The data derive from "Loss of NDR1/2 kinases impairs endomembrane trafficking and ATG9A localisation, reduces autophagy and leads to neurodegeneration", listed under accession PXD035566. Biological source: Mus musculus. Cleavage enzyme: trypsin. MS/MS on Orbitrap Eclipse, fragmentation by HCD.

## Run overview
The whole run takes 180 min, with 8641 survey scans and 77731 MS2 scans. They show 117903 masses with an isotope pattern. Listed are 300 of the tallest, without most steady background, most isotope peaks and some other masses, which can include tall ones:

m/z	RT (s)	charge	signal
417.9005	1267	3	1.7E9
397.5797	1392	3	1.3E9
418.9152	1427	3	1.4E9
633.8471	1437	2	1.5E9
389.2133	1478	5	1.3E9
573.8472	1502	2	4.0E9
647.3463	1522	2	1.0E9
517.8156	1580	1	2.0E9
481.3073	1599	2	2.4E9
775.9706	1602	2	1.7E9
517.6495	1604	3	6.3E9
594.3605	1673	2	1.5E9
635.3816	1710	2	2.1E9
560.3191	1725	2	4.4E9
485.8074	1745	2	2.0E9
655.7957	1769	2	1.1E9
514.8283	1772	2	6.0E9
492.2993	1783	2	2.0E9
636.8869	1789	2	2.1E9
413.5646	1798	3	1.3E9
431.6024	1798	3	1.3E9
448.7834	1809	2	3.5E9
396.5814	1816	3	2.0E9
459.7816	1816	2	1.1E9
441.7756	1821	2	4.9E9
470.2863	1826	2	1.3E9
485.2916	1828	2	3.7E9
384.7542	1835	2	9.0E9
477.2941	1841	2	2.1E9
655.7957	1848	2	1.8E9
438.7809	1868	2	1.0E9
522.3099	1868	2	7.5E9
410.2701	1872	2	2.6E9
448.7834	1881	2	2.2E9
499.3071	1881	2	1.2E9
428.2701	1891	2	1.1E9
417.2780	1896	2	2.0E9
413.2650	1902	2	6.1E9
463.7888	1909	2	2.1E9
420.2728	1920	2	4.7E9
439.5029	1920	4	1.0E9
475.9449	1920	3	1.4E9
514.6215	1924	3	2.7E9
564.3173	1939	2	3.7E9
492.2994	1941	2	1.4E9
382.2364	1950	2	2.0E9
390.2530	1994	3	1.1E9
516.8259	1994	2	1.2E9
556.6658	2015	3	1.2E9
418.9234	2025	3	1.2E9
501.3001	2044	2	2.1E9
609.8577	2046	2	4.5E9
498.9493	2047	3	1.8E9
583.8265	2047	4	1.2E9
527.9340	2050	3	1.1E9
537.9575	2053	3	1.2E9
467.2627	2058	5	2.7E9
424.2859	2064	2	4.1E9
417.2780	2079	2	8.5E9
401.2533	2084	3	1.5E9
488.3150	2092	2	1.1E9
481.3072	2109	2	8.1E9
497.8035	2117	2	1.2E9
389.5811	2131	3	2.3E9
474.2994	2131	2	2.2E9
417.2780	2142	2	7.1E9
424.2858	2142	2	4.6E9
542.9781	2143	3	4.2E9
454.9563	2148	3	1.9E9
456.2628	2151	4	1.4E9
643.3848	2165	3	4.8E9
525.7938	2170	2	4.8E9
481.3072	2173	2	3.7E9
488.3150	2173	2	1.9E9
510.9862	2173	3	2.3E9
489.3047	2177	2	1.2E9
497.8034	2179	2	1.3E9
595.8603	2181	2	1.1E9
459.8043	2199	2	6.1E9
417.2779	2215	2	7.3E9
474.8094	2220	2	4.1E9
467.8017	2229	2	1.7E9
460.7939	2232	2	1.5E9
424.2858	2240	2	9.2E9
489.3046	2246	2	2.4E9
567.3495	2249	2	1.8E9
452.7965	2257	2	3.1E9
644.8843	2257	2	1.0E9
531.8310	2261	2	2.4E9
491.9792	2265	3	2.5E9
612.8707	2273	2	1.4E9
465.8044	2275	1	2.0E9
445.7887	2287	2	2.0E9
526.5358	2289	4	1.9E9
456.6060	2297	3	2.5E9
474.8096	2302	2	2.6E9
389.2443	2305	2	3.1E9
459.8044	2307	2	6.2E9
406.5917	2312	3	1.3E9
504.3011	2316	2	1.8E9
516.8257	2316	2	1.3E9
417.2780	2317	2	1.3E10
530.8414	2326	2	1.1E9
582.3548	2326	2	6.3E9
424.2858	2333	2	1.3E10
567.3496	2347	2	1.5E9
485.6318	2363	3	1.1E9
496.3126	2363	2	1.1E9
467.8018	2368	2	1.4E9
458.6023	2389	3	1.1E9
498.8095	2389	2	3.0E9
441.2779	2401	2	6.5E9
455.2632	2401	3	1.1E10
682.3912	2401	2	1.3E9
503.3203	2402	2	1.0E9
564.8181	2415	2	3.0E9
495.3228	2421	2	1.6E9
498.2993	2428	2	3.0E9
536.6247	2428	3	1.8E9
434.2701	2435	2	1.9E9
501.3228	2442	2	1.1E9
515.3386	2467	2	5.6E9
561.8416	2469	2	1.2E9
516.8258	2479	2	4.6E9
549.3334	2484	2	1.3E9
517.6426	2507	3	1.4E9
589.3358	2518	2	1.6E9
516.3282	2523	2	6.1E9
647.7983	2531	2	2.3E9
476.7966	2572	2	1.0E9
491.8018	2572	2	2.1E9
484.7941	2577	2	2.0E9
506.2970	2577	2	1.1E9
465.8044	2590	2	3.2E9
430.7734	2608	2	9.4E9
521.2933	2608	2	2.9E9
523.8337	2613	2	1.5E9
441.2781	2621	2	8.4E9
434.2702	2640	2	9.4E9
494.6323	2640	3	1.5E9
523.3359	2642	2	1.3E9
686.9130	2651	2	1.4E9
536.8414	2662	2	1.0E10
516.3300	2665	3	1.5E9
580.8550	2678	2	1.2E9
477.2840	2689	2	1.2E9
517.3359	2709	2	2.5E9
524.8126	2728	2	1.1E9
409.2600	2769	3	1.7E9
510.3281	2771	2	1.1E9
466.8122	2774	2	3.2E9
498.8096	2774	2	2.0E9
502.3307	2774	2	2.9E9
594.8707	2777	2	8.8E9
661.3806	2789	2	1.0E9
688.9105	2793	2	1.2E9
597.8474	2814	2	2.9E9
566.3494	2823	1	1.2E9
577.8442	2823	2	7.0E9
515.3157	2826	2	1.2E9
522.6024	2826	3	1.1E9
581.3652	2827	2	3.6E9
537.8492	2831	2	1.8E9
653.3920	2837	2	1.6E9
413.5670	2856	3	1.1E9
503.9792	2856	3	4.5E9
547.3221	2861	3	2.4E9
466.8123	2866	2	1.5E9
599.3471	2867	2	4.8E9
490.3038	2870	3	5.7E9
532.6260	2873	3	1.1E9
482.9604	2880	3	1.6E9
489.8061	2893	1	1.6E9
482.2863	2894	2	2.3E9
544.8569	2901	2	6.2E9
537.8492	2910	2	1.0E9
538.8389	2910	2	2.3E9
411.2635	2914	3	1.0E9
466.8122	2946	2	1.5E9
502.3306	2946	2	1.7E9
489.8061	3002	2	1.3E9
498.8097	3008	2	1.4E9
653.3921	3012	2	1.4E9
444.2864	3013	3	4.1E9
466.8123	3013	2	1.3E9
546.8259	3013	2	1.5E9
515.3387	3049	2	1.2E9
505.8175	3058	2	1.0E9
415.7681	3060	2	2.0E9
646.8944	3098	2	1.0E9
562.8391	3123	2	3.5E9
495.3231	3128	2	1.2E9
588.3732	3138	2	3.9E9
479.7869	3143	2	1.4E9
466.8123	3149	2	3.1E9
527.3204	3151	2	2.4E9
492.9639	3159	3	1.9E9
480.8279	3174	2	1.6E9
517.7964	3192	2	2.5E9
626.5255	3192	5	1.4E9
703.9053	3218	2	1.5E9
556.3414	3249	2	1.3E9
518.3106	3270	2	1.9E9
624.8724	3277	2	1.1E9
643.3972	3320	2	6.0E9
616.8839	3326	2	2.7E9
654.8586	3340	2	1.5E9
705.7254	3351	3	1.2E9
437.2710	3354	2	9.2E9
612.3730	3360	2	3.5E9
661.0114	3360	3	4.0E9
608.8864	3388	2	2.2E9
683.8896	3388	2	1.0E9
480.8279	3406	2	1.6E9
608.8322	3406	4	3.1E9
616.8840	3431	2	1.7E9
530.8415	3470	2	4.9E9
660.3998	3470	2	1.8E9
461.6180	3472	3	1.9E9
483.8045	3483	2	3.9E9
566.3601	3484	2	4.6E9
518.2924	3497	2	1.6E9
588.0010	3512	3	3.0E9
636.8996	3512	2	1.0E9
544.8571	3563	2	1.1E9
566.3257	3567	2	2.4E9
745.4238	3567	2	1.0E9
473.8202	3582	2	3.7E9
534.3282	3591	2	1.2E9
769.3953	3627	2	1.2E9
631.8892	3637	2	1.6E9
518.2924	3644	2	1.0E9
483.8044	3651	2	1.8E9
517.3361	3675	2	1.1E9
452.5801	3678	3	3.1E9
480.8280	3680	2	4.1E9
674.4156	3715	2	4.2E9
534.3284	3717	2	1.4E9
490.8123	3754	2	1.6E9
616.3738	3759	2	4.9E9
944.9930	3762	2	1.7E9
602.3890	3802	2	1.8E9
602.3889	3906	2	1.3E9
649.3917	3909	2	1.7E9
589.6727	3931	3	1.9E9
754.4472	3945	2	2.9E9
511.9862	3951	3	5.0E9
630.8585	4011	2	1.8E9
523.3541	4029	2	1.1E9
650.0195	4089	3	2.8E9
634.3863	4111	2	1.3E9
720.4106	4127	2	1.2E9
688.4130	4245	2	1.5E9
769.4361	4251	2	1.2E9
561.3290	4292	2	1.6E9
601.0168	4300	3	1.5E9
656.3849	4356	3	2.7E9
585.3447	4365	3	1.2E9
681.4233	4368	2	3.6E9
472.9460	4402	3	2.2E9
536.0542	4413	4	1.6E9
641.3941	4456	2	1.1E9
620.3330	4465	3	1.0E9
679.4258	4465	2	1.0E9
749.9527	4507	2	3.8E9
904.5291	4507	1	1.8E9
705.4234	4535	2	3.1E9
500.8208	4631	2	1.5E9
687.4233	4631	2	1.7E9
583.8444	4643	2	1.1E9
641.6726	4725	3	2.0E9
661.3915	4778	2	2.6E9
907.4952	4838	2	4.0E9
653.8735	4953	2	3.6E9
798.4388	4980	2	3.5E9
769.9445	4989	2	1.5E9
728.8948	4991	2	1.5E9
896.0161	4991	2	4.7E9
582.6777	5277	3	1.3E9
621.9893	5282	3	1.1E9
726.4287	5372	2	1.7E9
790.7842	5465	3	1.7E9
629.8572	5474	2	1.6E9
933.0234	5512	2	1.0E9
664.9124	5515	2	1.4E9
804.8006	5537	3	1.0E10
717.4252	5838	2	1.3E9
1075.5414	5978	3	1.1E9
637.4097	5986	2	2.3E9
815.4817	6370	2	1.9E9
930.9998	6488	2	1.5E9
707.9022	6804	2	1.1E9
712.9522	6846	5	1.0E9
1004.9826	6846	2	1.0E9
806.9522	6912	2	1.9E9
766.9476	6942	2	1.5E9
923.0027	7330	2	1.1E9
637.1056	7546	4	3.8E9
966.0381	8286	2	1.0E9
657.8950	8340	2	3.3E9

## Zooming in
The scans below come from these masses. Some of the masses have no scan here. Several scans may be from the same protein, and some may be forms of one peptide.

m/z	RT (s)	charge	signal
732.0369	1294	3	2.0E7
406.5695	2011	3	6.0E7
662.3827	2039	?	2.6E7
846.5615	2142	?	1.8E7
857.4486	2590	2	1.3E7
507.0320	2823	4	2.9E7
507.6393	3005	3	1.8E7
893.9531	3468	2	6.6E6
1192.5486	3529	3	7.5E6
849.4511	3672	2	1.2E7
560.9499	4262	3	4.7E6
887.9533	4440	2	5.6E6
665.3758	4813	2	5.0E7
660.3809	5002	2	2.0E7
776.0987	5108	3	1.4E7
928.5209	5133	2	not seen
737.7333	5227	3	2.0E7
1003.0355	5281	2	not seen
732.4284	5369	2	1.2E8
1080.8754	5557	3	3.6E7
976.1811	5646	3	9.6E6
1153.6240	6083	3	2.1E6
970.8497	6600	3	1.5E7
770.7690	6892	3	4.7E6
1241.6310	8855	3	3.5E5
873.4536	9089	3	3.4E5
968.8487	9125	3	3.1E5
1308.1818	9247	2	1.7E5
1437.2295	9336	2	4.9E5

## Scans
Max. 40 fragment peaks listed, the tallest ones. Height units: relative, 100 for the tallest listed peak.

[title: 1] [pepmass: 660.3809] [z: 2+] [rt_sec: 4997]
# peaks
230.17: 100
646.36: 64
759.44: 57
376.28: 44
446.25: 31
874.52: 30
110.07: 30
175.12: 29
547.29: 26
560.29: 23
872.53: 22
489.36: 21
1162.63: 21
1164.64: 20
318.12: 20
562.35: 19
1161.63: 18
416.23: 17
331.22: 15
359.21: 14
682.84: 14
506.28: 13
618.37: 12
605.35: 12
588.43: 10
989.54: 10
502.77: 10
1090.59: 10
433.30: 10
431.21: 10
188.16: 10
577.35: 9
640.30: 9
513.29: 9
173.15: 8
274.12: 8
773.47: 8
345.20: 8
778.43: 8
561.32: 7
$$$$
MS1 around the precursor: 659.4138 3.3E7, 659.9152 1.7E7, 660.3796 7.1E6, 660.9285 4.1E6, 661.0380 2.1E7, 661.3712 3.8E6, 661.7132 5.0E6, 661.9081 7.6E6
Identified fragments: {"230.17": "tag ion", "646.36": "b4", "759.44": "b5", "446.25": "b2", "874.52": "y7", "175.12": "y1", "547.29": "b3", "872.53": "b6", "318.12": "y2-17", "331.22": "b1", "618.37": "a4", "989.54": "y8", "431.21": "y3-17", "274.12": "internal LC(cam)", "773.47": "y6", "561.32": "y4"}
Top candidate: (tmt)-TDTVIILC(cam)R
Certainty: 99%
Source protein: Calcyclin-binding protein (Cacybp, Q9CXW3)

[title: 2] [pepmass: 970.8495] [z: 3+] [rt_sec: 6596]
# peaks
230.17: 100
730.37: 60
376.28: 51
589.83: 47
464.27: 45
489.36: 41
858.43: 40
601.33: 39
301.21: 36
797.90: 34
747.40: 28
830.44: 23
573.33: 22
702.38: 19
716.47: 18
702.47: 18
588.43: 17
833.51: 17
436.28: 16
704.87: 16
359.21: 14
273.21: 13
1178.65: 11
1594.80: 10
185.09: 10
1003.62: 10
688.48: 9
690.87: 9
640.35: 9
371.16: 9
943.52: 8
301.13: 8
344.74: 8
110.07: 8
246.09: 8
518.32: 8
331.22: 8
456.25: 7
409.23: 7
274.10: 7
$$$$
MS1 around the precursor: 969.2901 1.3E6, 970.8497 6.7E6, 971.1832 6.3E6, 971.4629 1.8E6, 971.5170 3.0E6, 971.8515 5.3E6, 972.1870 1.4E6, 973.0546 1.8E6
Identified fragments: {"230.17": "tag ion", "376.28": "y1", "589.83": "b6(2+)", "489.36": "y2", "797.90": "b10(2+)", "716.47": "b2", "702.47": "y4", "588.43": "y3", "833.51": "y5", "704.87": "b8(2+)", "359.21": "b1", "1178.65": "b6", "1594.80": "b10", "185.09": "internal PS", "1003.62": "y7", "688.48": "a2", "640.35": "b7(2+)", "371.16": "internal ADPS", "246.09": "internal MN", "331.22": "a1", "274.10": "internal SEG"}
Top candidate: (tmt)-EK(tmt)PSYDTEADPSEGLMNVLK(tmt)
Certainty: 99%
Source protein: Calcyclin-binding protein (Cacybp, Q9CXW3)

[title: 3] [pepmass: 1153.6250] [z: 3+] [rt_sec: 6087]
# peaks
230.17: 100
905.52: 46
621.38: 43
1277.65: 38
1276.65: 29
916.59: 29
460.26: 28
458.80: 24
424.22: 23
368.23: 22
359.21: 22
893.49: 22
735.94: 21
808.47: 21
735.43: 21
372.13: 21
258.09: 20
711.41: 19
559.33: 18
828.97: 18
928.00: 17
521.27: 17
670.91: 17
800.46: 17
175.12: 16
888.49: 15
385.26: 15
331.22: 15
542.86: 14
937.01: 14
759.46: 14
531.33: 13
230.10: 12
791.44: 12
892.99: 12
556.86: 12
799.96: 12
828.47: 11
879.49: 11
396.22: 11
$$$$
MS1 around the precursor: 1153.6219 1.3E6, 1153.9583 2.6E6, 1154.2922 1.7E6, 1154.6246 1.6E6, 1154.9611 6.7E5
Identified fragments: {"230.17": "tag ion", "905.52": "y9", "621.38": "b7(2+)", "1277.65": "y12 13C", "1276.65": "y12", "916.59": "b4", "460.26": "b2", "458.80": "b4(2+)", "424.22": "internal PPSAA", "368.23": "y3-17", "359.21": "b1", "893.49": "b12(2+) 13C", "735.94": "b9(2+) 13C", "808.47": "y8", "735.43": "b9(2+)", "372.13": "internal PC(cam)N", "258.09": "internal PC(cam)", "711.41": "y7", "559.33": "b3", "828.97": "b11(2+) 13C", "521.27": "internal PPPSAA", "670.91": "b8(2+)", "800.46": "b10(2+) 13C", "175.12": "y1", "888.49": "y9-17", "385.26": "y3", "331.22": "a1", "531.33": "a3", "230.10": "internal PC(cam)-28", "791.44": "y8-17", "892.99": "b12(2+)", "556.86": "b6(2+)", "799.96": "b10(2+)", "828.47": "b11(2+)", "396.22": "y8-17(2+)"}
Top candidate: (tmt)-ETVK(tmt)PVEVEEGESVVLPC(cam)NPPPSAAPLR
Certainty: 99%
Source protein: a variant or close relative of Neural cell adhesion molecule L1 (L1cam, P11627)

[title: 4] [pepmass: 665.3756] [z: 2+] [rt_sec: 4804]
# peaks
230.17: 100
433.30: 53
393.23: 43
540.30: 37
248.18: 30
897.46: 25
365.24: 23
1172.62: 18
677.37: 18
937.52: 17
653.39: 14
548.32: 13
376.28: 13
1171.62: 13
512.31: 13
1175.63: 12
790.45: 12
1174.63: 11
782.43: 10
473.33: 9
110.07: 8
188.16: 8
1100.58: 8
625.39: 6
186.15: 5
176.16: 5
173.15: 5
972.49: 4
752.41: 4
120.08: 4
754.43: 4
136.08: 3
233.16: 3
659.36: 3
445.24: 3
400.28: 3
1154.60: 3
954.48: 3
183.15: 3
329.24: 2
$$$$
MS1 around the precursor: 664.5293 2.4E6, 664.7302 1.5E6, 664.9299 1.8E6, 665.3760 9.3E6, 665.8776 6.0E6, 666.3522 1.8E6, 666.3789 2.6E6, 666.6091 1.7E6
Identified fragments: {"230.17": "tag ion", "433.30": "y2", "393.23": "b1", "540.30": "b2", "897.46": "b5", "365.24": "a1", "677.37": "y4", "937.52": "y6", "653.39": "b3", "548.32": "y3", "376.28": "y1", "512.31": "a2", "790.45": "y5", "782.43": "b4", "625.39": "a3", "120.08": "immonium F", "754.43": "a4", "136.08": "immonium Y", "659.36": "y4-18", "954.48": "b6"}
Top candidate: (tmt)-YFIEDGK(tmt)
Certainty: 85%
Other candidates: (tmt)-YFLEDGK(tmt) 10%
Leucine and isoleucine cannot be told apart here.
Source protein: Neural cell adhesion molecule L1 (L1cam, P11627)

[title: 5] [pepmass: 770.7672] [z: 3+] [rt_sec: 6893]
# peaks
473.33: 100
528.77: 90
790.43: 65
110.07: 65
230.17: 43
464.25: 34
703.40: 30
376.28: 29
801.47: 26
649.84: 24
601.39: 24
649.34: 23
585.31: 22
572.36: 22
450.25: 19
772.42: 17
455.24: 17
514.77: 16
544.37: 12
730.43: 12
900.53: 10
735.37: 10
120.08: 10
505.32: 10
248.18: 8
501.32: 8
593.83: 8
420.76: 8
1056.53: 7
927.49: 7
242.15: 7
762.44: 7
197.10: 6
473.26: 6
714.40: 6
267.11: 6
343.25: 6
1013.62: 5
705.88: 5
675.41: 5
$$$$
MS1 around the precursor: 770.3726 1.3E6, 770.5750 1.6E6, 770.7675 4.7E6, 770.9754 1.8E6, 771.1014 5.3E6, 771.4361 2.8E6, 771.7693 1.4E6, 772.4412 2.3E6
Identified fragments: {"473.33": "y2", "528.77": "b8(2+)", "790.43": "b6", "110.07": "immonium H", "230.17": "tag ion", "464.25": "b7(2+)", "703.40": "b5", "376.28": "y1", "801.47": "y6", "649.84": "b10(2+) 13C", "601.39": "y4", "649.34": "b10(2+)", "585.31": "b9(2+)", "572.36": "b4", "772.42": "b6-18", "455.24": "b7-18(2+)", "544.37": "y3", "730.43": "y5", "900.53": "y7", "501.32": "b3", "1056.53": "b8", "927.49": "b7", "242.15": "internal IQ", "762.44": "a6", "267.11": "internal HE", "343.25": "b1", "1013.62": "y8", "705.88": "b11(2+)", "675.41": "a5"}
Top candidate: (tmt)-LGTAMSHEIQLVAEGAPK(tmt)
Certainty: 99%
Source protein: Neural cell adhesion molecule L1 (L1cam, P11627)

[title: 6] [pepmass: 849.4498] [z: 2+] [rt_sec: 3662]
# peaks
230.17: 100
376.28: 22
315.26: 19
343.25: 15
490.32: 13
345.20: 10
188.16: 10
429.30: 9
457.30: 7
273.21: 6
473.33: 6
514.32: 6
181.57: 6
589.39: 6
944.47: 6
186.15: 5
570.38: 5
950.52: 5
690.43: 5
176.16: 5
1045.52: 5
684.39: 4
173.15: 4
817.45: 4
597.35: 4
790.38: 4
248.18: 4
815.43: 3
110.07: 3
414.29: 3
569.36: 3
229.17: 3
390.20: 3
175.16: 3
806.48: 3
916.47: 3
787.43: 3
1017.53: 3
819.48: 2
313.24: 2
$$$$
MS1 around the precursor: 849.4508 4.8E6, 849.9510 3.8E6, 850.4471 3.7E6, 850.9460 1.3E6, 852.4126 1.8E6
Identified fragments: {"230.17": "tag ion", "376.28": "y1", "315.26": "a1", "343.25": "b1", "490.32": "y2", "429.30": "a2", "457.30": "b2", "514.32": "b3", "589.39": "y3", "944.47": "b7-64", "950.52": "y6", "690.43": "y4", "1045.52": "b8-64", "684.39": "b5-64", "817.45": "parent-64(2+)", "597.35": "b4-64", "815.43": "b6-64", "819.48": "y5"}
Top candidate: (tmt)-INGM(ox)SMETVNK(tmt)
Certainty: 95%
Other candidates: (tmt)-INGMSM(ox)ETVNK(tmt) 5%
The peaks do not settle the modification site.
Source protein: Neural cell adhesion molecule L1 (L1cam, P11627)

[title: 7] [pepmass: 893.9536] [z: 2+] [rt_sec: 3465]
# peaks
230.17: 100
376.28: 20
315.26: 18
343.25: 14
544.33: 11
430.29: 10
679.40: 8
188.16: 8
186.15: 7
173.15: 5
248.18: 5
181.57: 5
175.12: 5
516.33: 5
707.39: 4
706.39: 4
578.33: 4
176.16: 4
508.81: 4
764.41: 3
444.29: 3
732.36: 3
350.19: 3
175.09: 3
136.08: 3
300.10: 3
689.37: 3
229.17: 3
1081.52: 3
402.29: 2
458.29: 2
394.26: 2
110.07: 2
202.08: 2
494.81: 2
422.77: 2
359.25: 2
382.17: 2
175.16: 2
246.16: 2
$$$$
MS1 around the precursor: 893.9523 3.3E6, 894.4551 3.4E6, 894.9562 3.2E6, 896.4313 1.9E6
Identified fragments: {"230.17": "tag ion", "376.28": "y1", "315.26": "a1", "343.25": "b1", "544.33": "b3", "430.29": "b2", "679.40": "a4", "516.33": "a3", "707.39": "b4", "706.39": "y4", "578.33": "y3", "764.41": "b5", "136.08": "immonium Y", "689.37": "y4-17", "1081.52": "b7", "402.29": "a2", "359.25": "y1-17"}
Top candidate: (tmt)-ISNYGW(ox)DQSDK(tmt)
Certainty: 75%
Other candidates: none of these 25%
Source protein: Calcyclin-binding protein (Cacybp, Q9CXW3), if the peptide is right

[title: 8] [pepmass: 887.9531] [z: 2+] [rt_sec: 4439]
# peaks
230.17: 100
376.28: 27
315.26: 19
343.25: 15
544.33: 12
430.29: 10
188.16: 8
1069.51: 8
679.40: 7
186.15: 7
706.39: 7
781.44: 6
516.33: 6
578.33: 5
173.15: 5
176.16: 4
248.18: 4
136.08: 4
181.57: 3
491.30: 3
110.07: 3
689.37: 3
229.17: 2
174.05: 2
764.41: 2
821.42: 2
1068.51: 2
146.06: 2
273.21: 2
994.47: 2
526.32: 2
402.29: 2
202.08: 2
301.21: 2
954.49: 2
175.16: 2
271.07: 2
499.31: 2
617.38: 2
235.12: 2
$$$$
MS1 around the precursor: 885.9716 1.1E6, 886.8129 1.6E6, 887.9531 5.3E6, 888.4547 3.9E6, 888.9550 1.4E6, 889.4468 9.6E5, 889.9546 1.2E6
Identified fragments: {"230.17": "tag ion", "376.28": "y1", "315.26": "a1", "343.25": "b1", "544.33": "b3", "430.29": "b2", "1069.51": "b7", "706.39": "y4", "516.33": "a3", "578.33": "y3", "136.08": "immonium Y", "491.30": "y2", "689.37": "y4-17", "764.41": "b5", "821.42": "y5", "1068.51": "y7", "994.47": "y6-17", "526.32": "b3-18", "402.29": "a2", "202.08": "internal SN", "954.49": "b6"}
Top candidate: (tmt)-ISNYGW(kyn)DQSDK(tmt)
Certainty: 90%
Source protein: Calcyclin-binding protein (Cacybp, Q9CXW3)

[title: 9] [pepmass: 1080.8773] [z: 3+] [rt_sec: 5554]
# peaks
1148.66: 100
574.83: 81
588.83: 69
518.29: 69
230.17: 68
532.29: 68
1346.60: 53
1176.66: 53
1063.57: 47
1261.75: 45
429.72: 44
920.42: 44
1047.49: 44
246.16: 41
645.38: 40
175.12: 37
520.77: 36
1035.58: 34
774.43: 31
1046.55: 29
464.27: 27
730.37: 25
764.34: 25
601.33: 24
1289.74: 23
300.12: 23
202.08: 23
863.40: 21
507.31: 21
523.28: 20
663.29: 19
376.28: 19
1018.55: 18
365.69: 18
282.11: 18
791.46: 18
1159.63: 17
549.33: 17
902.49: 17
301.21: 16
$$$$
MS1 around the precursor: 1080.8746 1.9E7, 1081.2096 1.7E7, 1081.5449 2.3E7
Identified fragments: {"1148.66": "a8", "588.83": "b8(2+)", "230.17": "tag ion", "532.29": "b7(2+)", "1346.60": "y12-64", "1176.66": "b8", "1063.57": "b7", "1261.75": "a9", "1047.49": "y9-64", "246.16": "y2", "645.38": "b9(2+)", "175.12": "y1", "1035.58": "a7", "774.43": "b4-17", "1046.55": "b7-17", "764.34": "y6", "1289.74": "b9", "300.12": "internal PSD", "202.08": "internal SN", "863.40": "y7", "523.28": "b7-18(2+)", "663.29": "y5", "282.11": "internal PSD-18", "791.46": "b4", "1159.63": "b8-17", "549.33": "b2", "902.49": "b5-17"}
Top candidate: (tmt)-YRIEQGSLILSNVQPSDTM(ox)VTQC(cam)EAR
Certainty: 90%
Source protein: a variant or close relative of Neural cell adhesion molecule L1 (L1cam, P11627)

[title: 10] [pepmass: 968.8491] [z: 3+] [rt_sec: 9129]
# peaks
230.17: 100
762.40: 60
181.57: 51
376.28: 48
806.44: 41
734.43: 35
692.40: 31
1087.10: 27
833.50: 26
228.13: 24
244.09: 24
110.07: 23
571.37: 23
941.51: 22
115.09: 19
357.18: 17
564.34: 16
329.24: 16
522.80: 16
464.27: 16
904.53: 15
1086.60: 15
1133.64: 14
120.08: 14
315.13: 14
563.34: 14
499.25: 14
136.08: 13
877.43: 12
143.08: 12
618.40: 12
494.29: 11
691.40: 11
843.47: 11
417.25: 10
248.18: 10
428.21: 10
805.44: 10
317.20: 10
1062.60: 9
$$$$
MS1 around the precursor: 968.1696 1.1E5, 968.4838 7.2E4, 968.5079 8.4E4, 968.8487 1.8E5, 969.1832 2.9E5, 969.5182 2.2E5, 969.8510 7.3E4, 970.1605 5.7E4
Identified fragments: {"230.17": "tag ion", "762.40": "y4", "376.28": "y1", "734.43": "b4", "833.50": "b5", "571.37": "b3", "357.18": "internal LQD", "329.24": "b1", "904.53": "b6", "1133.64": "b9", "136.08": "immonium Y", "877.43": "y5", "1062.60": "b8"}
Top candidate: (tmt)-VLEYVATGALLTDGPGLQDPC(cam)EK(tmt)
Certainty: 90%
Source protein: Zinc finger RNA binding protein 2 (Zfr2, E9Q5M4)

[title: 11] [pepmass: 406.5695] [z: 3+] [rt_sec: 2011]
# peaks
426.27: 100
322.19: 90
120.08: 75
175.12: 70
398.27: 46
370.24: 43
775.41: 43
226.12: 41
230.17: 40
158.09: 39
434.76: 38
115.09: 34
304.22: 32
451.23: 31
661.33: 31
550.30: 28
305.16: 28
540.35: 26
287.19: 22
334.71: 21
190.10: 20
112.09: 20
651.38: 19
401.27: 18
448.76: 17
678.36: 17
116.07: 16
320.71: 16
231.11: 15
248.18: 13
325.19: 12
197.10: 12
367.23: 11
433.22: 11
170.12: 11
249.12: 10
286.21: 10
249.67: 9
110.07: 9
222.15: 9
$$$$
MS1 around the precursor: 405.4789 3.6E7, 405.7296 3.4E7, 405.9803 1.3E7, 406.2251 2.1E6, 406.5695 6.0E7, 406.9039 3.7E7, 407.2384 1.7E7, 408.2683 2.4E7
Identified fragments: {"426.27": "b2-17", "322.19": "y2", "120.08": "immonium F", "175.12": "y1", "775.41": "y6", "226.12": "y3(2+)", "230.17": "tag ion", "158.09": "y1-17", "451.23": "y3", "661.33": "y5-17", "550.30": "y4", "305.16": "y2-17", "540.35": "b3", "287.19": "b1", "334.71": "b4(2+)", "112.09": "immonium R-17", "651.38": "b4-17", "448.76": "b6(2+)", "678.36": "y5", "325.19": "internal PQV", "433.22": "y3-18", "222.15": "b2(2+)"}
Top candidate: (tmt)-GRPQVEFR
Certainty: 99%
Source protein: Neural cell adhesion molecule L1 (L1cam, P11627)

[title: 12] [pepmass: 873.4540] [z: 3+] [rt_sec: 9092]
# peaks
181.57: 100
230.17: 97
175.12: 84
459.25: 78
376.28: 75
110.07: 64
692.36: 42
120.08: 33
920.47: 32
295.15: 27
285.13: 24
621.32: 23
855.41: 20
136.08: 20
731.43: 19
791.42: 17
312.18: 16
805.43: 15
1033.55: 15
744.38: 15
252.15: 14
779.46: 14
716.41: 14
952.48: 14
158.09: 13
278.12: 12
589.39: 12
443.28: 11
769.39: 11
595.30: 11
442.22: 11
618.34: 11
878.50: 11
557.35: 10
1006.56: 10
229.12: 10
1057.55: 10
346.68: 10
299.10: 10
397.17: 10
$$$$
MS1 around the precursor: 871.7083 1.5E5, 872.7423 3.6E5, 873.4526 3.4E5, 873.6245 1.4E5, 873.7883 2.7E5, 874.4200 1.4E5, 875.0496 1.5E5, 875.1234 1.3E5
Identified fragments: {"230.17": "tag ion", "376.28": "y1", "692.36": "b5", "920.47": "b7", "621.32": "b4", "136.08": "immonium Y", "791.42": "b6", "1033.55": "b8", "779.46": "y4", "589.39": "y3", "1057.55": "y6"}
Top candidate: (tmt)-GGNYAVELVNDSLYDW(kyn)NVK(tmt)
Certainty: 90%
Source protein: Ubiquitin-conjugating enzyme E2 Q1 (Ube2q1, Q7TSS2)

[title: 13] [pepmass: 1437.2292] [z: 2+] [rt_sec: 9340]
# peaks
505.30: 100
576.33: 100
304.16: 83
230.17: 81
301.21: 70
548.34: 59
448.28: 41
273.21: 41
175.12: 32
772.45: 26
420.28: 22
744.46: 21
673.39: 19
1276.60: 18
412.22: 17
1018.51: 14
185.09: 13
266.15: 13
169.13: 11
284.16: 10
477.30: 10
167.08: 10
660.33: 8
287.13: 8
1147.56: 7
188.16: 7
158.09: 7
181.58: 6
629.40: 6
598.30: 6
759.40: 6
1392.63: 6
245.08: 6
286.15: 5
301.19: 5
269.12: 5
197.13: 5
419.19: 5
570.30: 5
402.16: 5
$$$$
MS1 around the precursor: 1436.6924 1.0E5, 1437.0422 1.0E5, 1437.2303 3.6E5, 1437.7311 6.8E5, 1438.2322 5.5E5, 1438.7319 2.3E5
Identified fragments: {"505.30": "b3", "576.33": "b4", "304.16": "y2", "230.17": "tag ion", "301.21": "b1", "548.34": "a4", "448.28": "b2", "273.21": "a1", "175.12": "y1", "772.45": "b6", "420.28": "a2", "744.46": "a6", "673.39": "b5", "1276.60": "y11", "412.22": "internal PSVQ", "1018.51": "y9", "185.09": "internal PS", "266.15": "internal VPS-18", "169.13": "internal PV-28", "284.16": "internal VPS", "477.30": "a3", "167.08": "internal PS-18", "660.33": "y5", "287.13": "y2-17", "1147.56": "y10", "158.09": "y1-17", "598.30": "internal PSVQW", "759.40": "y6", "245.08": "internal DE", "286.15": "y2-18", "197.13": "internal PV", "419.19": "y3", "402.16": "y3-17"}
Top candidate: (tmt)-AFGAPVPSVQWLDEEGTTVLQDER
Certainty: 99%
Source protein: Neural cell adhesion molecule L1 (L1cam, P11627)

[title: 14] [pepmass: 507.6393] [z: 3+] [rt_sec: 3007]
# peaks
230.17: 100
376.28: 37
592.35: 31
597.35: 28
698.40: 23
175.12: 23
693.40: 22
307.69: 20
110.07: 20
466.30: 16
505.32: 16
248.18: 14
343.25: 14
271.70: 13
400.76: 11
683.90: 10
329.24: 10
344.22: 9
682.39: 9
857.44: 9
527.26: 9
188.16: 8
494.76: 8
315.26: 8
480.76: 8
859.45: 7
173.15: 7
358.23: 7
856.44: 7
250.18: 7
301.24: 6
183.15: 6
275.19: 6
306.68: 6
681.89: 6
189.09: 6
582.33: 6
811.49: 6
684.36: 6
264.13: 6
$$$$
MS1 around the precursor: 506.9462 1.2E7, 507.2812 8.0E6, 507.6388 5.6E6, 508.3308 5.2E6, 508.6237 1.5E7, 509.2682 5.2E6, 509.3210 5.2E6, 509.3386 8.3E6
Identified fragments: {"230.17": "tag ion", "376.28": "y1", "592.35": "y3", "597.35": "b3-17", "698.40": "b4-17", "693.40": "y4", "307.69": "b3(2+)", "505.32": "y2", "343.25": "b1", "315.26": "a1", "250.18": "b2(2+)", "811.49": "b5-17"}
Top candidate: (tmt)-LRDTLTSEK(tmt)
Certainty: 99%
Source protein: Calcyclin-binding protein (Cacybp, Q9CXW3)

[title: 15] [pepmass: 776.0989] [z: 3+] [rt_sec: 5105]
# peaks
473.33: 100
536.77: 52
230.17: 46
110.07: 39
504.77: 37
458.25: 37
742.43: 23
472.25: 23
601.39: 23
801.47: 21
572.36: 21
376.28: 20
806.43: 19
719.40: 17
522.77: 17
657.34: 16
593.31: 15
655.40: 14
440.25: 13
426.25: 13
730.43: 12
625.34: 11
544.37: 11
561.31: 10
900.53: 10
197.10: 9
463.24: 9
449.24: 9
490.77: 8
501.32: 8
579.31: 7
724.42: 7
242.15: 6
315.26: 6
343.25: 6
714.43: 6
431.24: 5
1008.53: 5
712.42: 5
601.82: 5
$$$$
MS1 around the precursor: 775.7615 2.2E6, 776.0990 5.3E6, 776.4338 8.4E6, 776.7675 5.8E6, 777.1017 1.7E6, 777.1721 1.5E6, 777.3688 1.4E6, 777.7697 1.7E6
Compared with scan 5, this peptide measures about 16.00 Da heavier. Shared peaks include scan 5's b4, y1, y2, y3, y4, y5, y6 and y7. Shifted by that mass, divided by the ion's charge: scan 5's b5 to 719.40, b6 to 806.43, b7(2+) to 472.25, b8(2+) to 536.77, b9(2+) to 593.31.
Identified fragments: {"473.33": "y2", "536.77": "b8(2+)", "230.17": "tag ion", "110.07": "immonium H", "742.43": "b6-64", "472.25": "b7(2+)", "601.39": "y4", "801.47": "y6", "572.36": "b4", "376.28": "y1", "806.43": "b6", "719.40": "b5", "657.34": "b10(2+)", "593.31": "b9(2+)", "655.40": "b5-64", "730.43": "y5", "544.37": "y3", "900.53": "y7", "463.24": "b7-18(2+)", "501.32": "b3", "242.15": "internal IQ", "315.26": "a1", "343.25": "b1", "1008.53": "b8-64", "712.42": "y5-18"}
Top candidate: (tmt)-LGTAM(ox)SHEIQLVAEGAPK(tmt)
Certainty: 99%
Source protein: Neural cell adhesion molecule L1 (L1cam, P11627)

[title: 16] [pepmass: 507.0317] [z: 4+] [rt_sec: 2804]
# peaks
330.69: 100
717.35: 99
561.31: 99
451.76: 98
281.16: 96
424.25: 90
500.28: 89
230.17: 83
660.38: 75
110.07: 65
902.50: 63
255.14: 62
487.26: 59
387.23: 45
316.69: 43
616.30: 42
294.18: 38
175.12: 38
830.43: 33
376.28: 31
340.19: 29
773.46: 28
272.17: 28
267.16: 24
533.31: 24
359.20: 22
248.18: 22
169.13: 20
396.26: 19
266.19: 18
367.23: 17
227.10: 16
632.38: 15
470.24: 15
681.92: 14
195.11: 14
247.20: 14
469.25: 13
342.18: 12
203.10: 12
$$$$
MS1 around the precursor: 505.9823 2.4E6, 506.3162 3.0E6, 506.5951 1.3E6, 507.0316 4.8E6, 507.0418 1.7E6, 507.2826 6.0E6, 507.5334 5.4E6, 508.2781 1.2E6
Identified fragments: {"330.69": "b4(2+)", "717.35": "y6", "561.31": "b3", "451.76": "b6(2+)", "281.16": "b3(2+)", "424.25": "b2", "500.28": "b7(2+)", "230.17": "tag ion", "660.38": "b4", "110.07": "immonium H", "902.50": "b6", "255.14": "y2-17", "487.26": "y4", "387.23": "b5(2+)", "616.30": "y5", "294.18": "internal PPV", "175.12": "y1", "830.43": "y7", "340.19": "internal LEP", "773.46": "b5", "272.17": "y2", "533.31": "a3", "359.20": "y3", "396.26": "a2", "227.10": "internal EP", "632.38": "a4", "470.24": "y4-17", "195.11": "internal PP", "469.25": "y4-18", "342.18": "y3-17"}
Top candidate: (tmt)-GHHVLEPPVITEQSPR
Certainty: 99%
Source protein: Neural cell adhesion molecule L1 (L1cam, P11627)

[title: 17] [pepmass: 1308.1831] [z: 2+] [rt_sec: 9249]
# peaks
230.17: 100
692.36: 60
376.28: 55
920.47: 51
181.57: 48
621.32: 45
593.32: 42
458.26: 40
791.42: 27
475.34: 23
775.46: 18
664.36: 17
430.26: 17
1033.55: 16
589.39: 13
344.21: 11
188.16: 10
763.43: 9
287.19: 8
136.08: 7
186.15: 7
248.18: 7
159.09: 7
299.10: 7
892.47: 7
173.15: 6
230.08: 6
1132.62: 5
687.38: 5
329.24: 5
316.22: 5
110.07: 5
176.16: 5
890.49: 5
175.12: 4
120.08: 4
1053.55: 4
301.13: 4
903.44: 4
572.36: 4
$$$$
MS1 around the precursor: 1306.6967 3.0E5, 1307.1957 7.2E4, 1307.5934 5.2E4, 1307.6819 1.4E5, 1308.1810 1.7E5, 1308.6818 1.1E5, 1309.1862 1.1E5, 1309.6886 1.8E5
Identified fragments: {"230.17": "tag ion", "692.36": "b5", "376.28": "y1", "920.47": "b7", "621.32": "b4", "593.32": "a4", "458.26": "b3", "791.42": "b6", "475.34": "y2", "775.46": "y4", "664.36": "a5", "430.26": "a3", "1033.55": "b8", "589.39": "y3", "344.21": "b2", "763.43": "a6", "287.19": "b1", "136.08": "immonium Y", "159.09": "immonium W", "892.47": "a7", "230.08": "internal ND", "1132.62": "b9", "316.22": "a2", "890.49": "y5", "1053.55": "y6", "301.13": "internal WN", "903.44": "b7-17", "572.36": "y3-17"}
Top candidate: (tmt)-GGNYAVELVNDSLYDWNVK(tmt) via the M+1 peak
Certainty: 99%
Source protein: Ubiquitin-conjugating enzyme E2 Q1 (Ube2q1, Q7TSS2)

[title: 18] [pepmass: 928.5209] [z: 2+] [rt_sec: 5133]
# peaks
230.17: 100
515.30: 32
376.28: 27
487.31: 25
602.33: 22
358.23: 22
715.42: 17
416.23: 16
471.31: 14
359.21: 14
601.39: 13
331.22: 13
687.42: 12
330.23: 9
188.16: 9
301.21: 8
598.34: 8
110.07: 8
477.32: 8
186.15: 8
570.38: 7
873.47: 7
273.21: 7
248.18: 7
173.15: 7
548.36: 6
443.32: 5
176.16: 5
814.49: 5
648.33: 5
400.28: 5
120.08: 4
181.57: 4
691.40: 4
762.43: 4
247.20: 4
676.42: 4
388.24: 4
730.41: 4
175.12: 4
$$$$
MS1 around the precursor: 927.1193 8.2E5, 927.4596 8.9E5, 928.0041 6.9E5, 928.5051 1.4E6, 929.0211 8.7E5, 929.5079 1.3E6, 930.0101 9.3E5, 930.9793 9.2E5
Identified fragments: {"230.17": "tag ion", "376.28": "y1", "487.31": "y2-17", "358.23": "b1", "471.31": "b2", "601.39": "y3", "330.23": "a1", "570.38": "b3", "443.32": "a2", "730.41": "b4"}
Top candidate: (tmt)-QLVC(cam)PAEDLPQK(tmt)
Certainty: 99%
Source protein: Sodium- and chloride-dependent GABA transporter 2 (Slc6a13, P31649)

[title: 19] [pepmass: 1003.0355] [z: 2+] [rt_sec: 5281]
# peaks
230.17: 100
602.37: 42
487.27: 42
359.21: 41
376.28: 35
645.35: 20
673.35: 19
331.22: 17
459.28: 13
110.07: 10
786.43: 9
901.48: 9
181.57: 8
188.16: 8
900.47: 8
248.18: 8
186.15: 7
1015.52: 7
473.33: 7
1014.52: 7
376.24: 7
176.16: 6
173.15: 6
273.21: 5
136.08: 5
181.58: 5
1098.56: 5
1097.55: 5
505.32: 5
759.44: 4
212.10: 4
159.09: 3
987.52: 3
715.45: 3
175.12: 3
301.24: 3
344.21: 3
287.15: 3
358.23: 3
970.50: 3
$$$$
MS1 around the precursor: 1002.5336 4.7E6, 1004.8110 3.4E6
Identified fragments: none
Top candidate: no peptide assigned
A peptide near this m/z would explain some peaks: (tmt)-EQWLNNM(ox)QIPEK(tmt), 2+, precursor 1002.53. Ions: y1 376.28, b2 487.27, y2 505.32, y3 602.37, b3 673.35, y4 715.45, b4 786.43, b5 900.47, b6 1014.52

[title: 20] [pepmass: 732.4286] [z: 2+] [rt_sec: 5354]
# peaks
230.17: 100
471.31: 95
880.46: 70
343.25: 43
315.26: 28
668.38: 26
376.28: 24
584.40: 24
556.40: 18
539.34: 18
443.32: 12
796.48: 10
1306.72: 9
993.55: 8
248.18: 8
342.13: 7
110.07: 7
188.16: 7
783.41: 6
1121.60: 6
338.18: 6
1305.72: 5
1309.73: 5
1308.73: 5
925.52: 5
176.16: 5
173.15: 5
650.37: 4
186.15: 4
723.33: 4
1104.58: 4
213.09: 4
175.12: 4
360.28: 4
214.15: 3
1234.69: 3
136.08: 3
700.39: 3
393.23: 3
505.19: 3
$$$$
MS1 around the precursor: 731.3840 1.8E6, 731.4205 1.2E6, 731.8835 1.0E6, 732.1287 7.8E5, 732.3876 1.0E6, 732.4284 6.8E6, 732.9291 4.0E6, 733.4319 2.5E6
Identified fragments: {"230.17": "tag ion", "471.31": "b2", "880.46": "y5", "343.25": "b1", "315.26": "a1", "668.38": "y3", "376.28": "y1", "584.40": "b3", "556.40": "a3", "539.34": "y2", "443.32": "a2", "796.48": "b5", "993.55": "y6", "342.13": "internal PDE", "783.41": "y4", "1121.60": "y7", "925.52": "b6", "650.37": "y3-18", "1104.58": "y7-17", "213.09": "internal PD", "136.08": "immonium Y", "505.19": "internal PDEY"}
Top candidate: (tmt)-IQIPDEYK(tmt)
Certainty: 99%
Source protein: Neural cell adhesion molecule L1 (L1cam, P11627)

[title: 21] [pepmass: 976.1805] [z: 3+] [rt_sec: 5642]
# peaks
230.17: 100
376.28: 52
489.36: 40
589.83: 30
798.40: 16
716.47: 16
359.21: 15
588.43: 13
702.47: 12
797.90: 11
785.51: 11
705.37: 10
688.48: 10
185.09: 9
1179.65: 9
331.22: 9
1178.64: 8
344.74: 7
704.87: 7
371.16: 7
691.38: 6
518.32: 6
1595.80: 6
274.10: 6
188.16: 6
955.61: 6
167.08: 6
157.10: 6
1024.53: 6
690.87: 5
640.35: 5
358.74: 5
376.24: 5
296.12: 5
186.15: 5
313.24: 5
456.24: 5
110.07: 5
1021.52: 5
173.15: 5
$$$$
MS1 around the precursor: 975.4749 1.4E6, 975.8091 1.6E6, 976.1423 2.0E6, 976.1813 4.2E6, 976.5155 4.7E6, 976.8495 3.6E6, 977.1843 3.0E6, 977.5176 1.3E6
Against scan 2, this peptide measures about 15.99 Da heavier. The peaks in common include scan 2's b6(2+), b7(2+), b8(2+), b10(2+), y1, y2, y3 and y4.
Identified fragments: {"230.17": "tag ion", "376.28": "y1", "489.36": "y2", "589.83": "b6(2+)", "798.40": "b10(2+) 13C", "716.47": "b2", "359.21": "b1", "588.43": "y3", "702.47": "y4", "797.90": "b10(2+)", "785.51": "y5-64", "705.37": "b8(2+) 13C", "688.48": "a2", "185.09": "internal PS", "1179.65": "b6 13C", "331.22": "a1", "1178.64": "b6", "704.87": "b8(2+)", "371.16": "internal ADPS", "274.10": "internal SEG", "955.61": "y7-64", "167.08": "internal PS-18", "157.10": "internal PS-28", "640.35": "b7(2+)", "358.74": "b2(2+)"}
Top candidate: (tmt)-EK(tmt)PSYDTEADPSEGLM(ox)NVLK(tmt)
Certainty: 99%
Source protein: Calcyclin-binding protein (Cacybp, Q9CXW3)

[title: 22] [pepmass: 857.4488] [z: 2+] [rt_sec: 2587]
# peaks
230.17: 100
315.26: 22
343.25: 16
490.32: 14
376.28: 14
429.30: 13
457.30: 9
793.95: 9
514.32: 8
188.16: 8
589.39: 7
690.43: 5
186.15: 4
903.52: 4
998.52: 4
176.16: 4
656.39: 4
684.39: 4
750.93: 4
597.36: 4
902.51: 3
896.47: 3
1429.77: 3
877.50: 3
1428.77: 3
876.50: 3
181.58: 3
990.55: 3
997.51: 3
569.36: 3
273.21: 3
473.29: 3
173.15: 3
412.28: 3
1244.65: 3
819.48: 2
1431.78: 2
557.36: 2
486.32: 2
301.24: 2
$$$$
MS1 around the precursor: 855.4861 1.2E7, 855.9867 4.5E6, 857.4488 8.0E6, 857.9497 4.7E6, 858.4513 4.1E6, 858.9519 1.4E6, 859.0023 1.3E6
Compared with scan 6, this peptide measures about 16.00 Da heavier. Recurring here: scan 6's b1, b2, b3, y1, y2, y3, y4 and y5.
Identified fragments: {"230.17": "tag ion", "315.26": "a1", "343.25": "b1", "490.32": "y2", "376.28": "y1", "429.30": "a2", "457.30": "b2", "514.32": "b3", "589.39": "y3", "690.43": "y4", "684.39": "b5-64", "597.36": "b4-64", "902.51": "y6-64", "473.29": "y2-17", "819.48": "y5", "486.32": "a3"}
Top candidate: (tmt)-INGM(ox)SM(ox)ETVNK(tmt)
Certainty: 99%
Source protein: Neural cell adhesion molecule L1 (L1cam, P11627)

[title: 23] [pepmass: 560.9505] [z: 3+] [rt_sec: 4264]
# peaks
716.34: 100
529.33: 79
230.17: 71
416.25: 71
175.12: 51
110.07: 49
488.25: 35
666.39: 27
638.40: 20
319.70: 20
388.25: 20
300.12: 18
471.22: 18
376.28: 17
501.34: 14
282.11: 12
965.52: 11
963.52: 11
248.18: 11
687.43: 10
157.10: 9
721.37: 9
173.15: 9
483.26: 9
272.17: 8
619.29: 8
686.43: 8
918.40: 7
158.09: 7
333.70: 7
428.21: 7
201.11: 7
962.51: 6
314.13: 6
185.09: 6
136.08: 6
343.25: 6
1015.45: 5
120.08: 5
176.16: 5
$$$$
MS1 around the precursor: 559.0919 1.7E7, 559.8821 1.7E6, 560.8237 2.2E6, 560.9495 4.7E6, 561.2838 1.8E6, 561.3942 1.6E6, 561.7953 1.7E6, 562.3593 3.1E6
Identified fragments: {"716.34": "y6", "529.33": "b2", "230.17": "tag ion", "416.25": "b1", "175.12": "y1", "110.07": "immonium H", "488.25": "y4", "666.39": "b3", "638.40": "a3", "388.25": "a1", "300.12": "internal PSD", "471.22": "y4-17", "501.34": "a2", "282.11": "internal PSD-18", "157.10": "internal PS-28", "483.26": "b6(2+)", "619.29": "y5", "918.40": "y8", "158.09": "y1-17", "333.70": "b3(2+)", "314.13": "internal PTD", "185.09": "internal PS", "1015.45": "y9"}
Top candidate: (tmt)-WLHPSDPMPTDR
Certainty: 99%
Source protein: Neural cell adhesion molecule L1 (L1cam, P11627)

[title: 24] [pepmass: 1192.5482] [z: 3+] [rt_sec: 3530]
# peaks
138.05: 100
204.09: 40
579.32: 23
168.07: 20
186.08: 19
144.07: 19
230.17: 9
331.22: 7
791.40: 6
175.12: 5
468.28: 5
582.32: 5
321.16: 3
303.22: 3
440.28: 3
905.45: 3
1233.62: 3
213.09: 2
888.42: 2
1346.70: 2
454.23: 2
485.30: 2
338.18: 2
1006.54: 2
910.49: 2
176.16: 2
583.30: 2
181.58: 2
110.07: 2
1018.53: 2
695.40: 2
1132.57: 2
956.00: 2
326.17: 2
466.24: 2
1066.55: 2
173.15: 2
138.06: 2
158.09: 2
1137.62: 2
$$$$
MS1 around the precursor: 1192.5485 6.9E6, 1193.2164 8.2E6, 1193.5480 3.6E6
Identified fragments: none
Top candidate: unassigned

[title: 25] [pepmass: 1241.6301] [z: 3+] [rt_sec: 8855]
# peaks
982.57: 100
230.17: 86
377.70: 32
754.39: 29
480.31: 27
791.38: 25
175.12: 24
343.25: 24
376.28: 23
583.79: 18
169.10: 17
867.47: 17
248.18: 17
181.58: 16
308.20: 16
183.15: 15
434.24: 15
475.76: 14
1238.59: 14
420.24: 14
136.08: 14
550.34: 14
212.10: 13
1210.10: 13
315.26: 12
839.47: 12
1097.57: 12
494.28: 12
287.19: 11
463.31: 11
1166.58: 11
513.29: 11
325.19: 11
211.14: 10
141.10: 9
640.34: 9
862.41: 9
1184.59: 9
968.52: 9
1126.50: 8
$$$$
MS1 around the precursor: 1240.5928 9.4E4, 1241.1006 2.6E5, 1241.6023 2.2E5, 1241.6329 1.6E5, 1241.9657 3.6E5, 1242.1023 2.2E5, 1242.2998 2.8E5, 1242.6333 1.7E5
Identified fragments: {"982.57": "y9", "230.17": "tag ion", "377.70": "b4(2+)", "754.39": "b4", "480.31": "b2", "175.12": "y1", "343.25": "b1", "583.79": "b8-18(2+)", "169.10": "internal PA", "867.47": "b5", "308.20": "internal PPI", "183.15": "internal PI-28", "434.24": "b5(2+)", "475.76": "b6-18(2+)", "136.08": "immonium Y", "212.10": "internal PN", "315.26": "a1", "839.47": "a5", "1097.57": "b7", "494.28": "internal PPIW", "1166.58": "b8-18", "325.19": "internal PNL", "211.14": "internal PI", "141.10": "internal PA-28", "640.34": "b3", "1184.59": "b8", "968.52": "b6"}
Top candidate: (tmt)-IHC(cam)NITESYPAVPPIWSVESDDPNLAAVLER via the M+1 peak
Certainty: 90%
Source protein: Ubiquitin-conjugating enzyme E2 Q1 (Ube2q1, Q7TSS2)

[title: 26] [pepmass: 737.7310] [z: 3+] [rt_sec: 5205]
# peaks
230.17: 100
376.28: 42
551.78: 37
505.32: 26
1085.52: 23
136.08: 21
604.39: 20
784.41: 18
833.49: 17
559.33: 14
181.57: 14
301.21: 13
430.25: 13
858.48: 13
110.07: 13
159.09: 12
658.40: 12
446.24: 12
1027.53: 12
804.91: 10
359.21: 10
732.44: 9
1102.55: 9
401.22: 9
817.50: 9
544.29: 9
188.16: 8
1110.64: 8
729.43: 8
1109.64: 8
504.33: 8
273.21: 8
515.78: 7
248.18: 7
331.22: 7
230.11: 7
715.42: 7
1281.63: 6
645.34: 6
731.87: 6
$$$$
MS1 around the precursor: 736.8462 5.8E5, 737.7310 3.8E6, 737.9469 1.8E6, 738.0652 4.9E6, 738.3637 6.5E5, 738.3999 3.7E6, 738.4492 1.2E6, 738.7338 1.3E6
Identified fragments: {"230.17": "tag ion", "376.28": "y1", "551.78": "b7(2+)", "505.32": "y2", "1085.52": "b7-17", "136.08": "immonium Y", "604.39": "y3", "784.41": "b5-17", "833.49": "y5", "301.21": "b1", "430.25": "b2", "159.09": "immonium W", "732.44": "y4", "1102.55": "b7", "401.22": "b5(2+)", "544.29": "b3", "1110.64": "y7 13C", "1109.64": "y7", "273.21": "a1", "230.11": "internal TQ", "715.42": "y4-17", "645.34": "b4"}
Top candidate: (tmt)-AENTRWDYLTQVEK(tmt)
Certainty: 99%
Source protein: Calcyclin-binding protein (Cacybp, Q9CXW3)

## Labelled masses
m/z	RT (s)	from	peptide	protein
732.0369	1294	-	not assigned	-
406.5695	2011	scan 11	(tmt)-GRPQVEFR	L1cam
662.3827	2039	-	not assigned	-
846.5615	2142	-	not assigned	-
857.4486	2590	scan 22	(tmt)-INGM(ox)SM(ox)ETVNK(tmt)	L1cam
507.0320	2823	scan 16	(tmt)-GHHVLEPPVITEQSPR	L1cam
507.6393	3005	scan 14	(tmt)-LRDTLTSEK(tmt)	Cacybp
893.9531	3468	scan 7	(tmt)-ISNYGW(ox)DQSDK(tmt) (uncertain)	Cacybp, if the peptide is right
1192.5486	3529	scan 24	not assigned	-
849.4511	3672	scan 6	(tmt)-INGM(ox)SMETVNK(tmt) (site uncertain)	L1cam
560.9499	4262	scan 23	(tmt)-WLHPSDPMPTDR	L1cam
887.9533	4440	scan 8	(tmt)-ISNYGW(kyn)DQSDK(tmt)	Cacybp
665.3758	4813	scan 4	(tmt)-YFIEDGK(tmt)	L1cam
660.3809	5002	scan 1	(tmt)-TDTVIILC(cam)R	Cacybp
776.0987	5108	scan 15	(tmt)-LGTAM(ox)SHEIQLVAEGAPK(tmt)	L1cam
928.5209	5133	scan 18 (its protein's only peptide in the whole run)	(tmt)-QLVC(cam)PAEDLPQK(tmt)	Slc6a13 (rests on one peptide)
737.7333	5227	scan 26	(tmt)-AENTRWDYLTQVEK(tmt)	Cacybp
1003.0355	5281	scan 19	not assigned	-
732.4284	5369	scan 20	(tmt)-IQIPDEYK(tmt)	L1cam
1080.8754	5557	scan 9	(tmt)-YRIEQGSLILSNVQPSDTM(ox)VTQC(cam)EAR	a variant or close relative of L1cam
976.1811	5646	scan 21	(tmt)-EK(tmt)PSYDTEADPSEGLM(ox)NVLK(tmt)	Cacybp
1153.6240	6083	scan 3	(tmt)-ETVK(tmt)PVEVEEGESVVLPC(cam)NPPPSAAPLR	a variant or close relative of L1cam
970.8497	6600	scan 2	(tmt)-EK(tmt)PSYDTEADPSEGLMNVLK(tmt)	Cacybp
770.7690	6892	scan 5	(tmt)-LGTAMSHEIQLVAEGAPK(tmt)	L1cam
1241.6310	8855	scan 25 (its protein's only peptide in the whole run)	(tmt)-IHC(cam)NITESYPAVPPIWSVESDDPNLAAVLER via the M+1 peak	Ube2q1 (rests on one peptide)
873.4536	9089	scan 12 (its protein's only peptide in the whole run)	(tmt)-GGNYAVELVNDSLYDW(kyn)NVK(tmt)	Ube2q1 (rests on one peptide)
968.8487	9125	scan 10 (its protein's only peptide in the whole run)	(tmt)-VLEYVATGALLTDGPGLQDPC(cam)EK(tmt)	Zfr2 (rests on one peptide)
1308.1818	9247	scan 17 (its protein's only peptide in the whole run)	(tmt)-GGNYAVELVNDSLYDWNVK(tmt) via the M+1 peak	Ube2q1 (rests on one peptide)
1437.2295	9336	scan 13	(tmt)-AFGAPVPSVQWLDEEGTTVLQDER	L1cam

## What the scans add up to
- Scans 1, 2, 8, 14, 21 and 26: 5 peptides of Calcyclin-binding protein (Cacybp, Q9CXW3). These scans cover residues 27-35, 76-86, 148-156, 159-172 and 178-197 of its 229 residues. Scan 7 may belong here too.
- Scans 3, 4, 5, 6, 9, 11, 13, 15, 16, 20, 22 and 23: 10 peptides of Neural cell adhesion molecule L1 (L1cam, P11627) or of its close relatives.
- Scans 12, 17 and 25: 2 peptides of Ubiquitin-conjugating enzyme E2 Q1 (Ube2q1, Q7TSS2). These scans cover residues 104-134 and 271-289 of its 422 residues.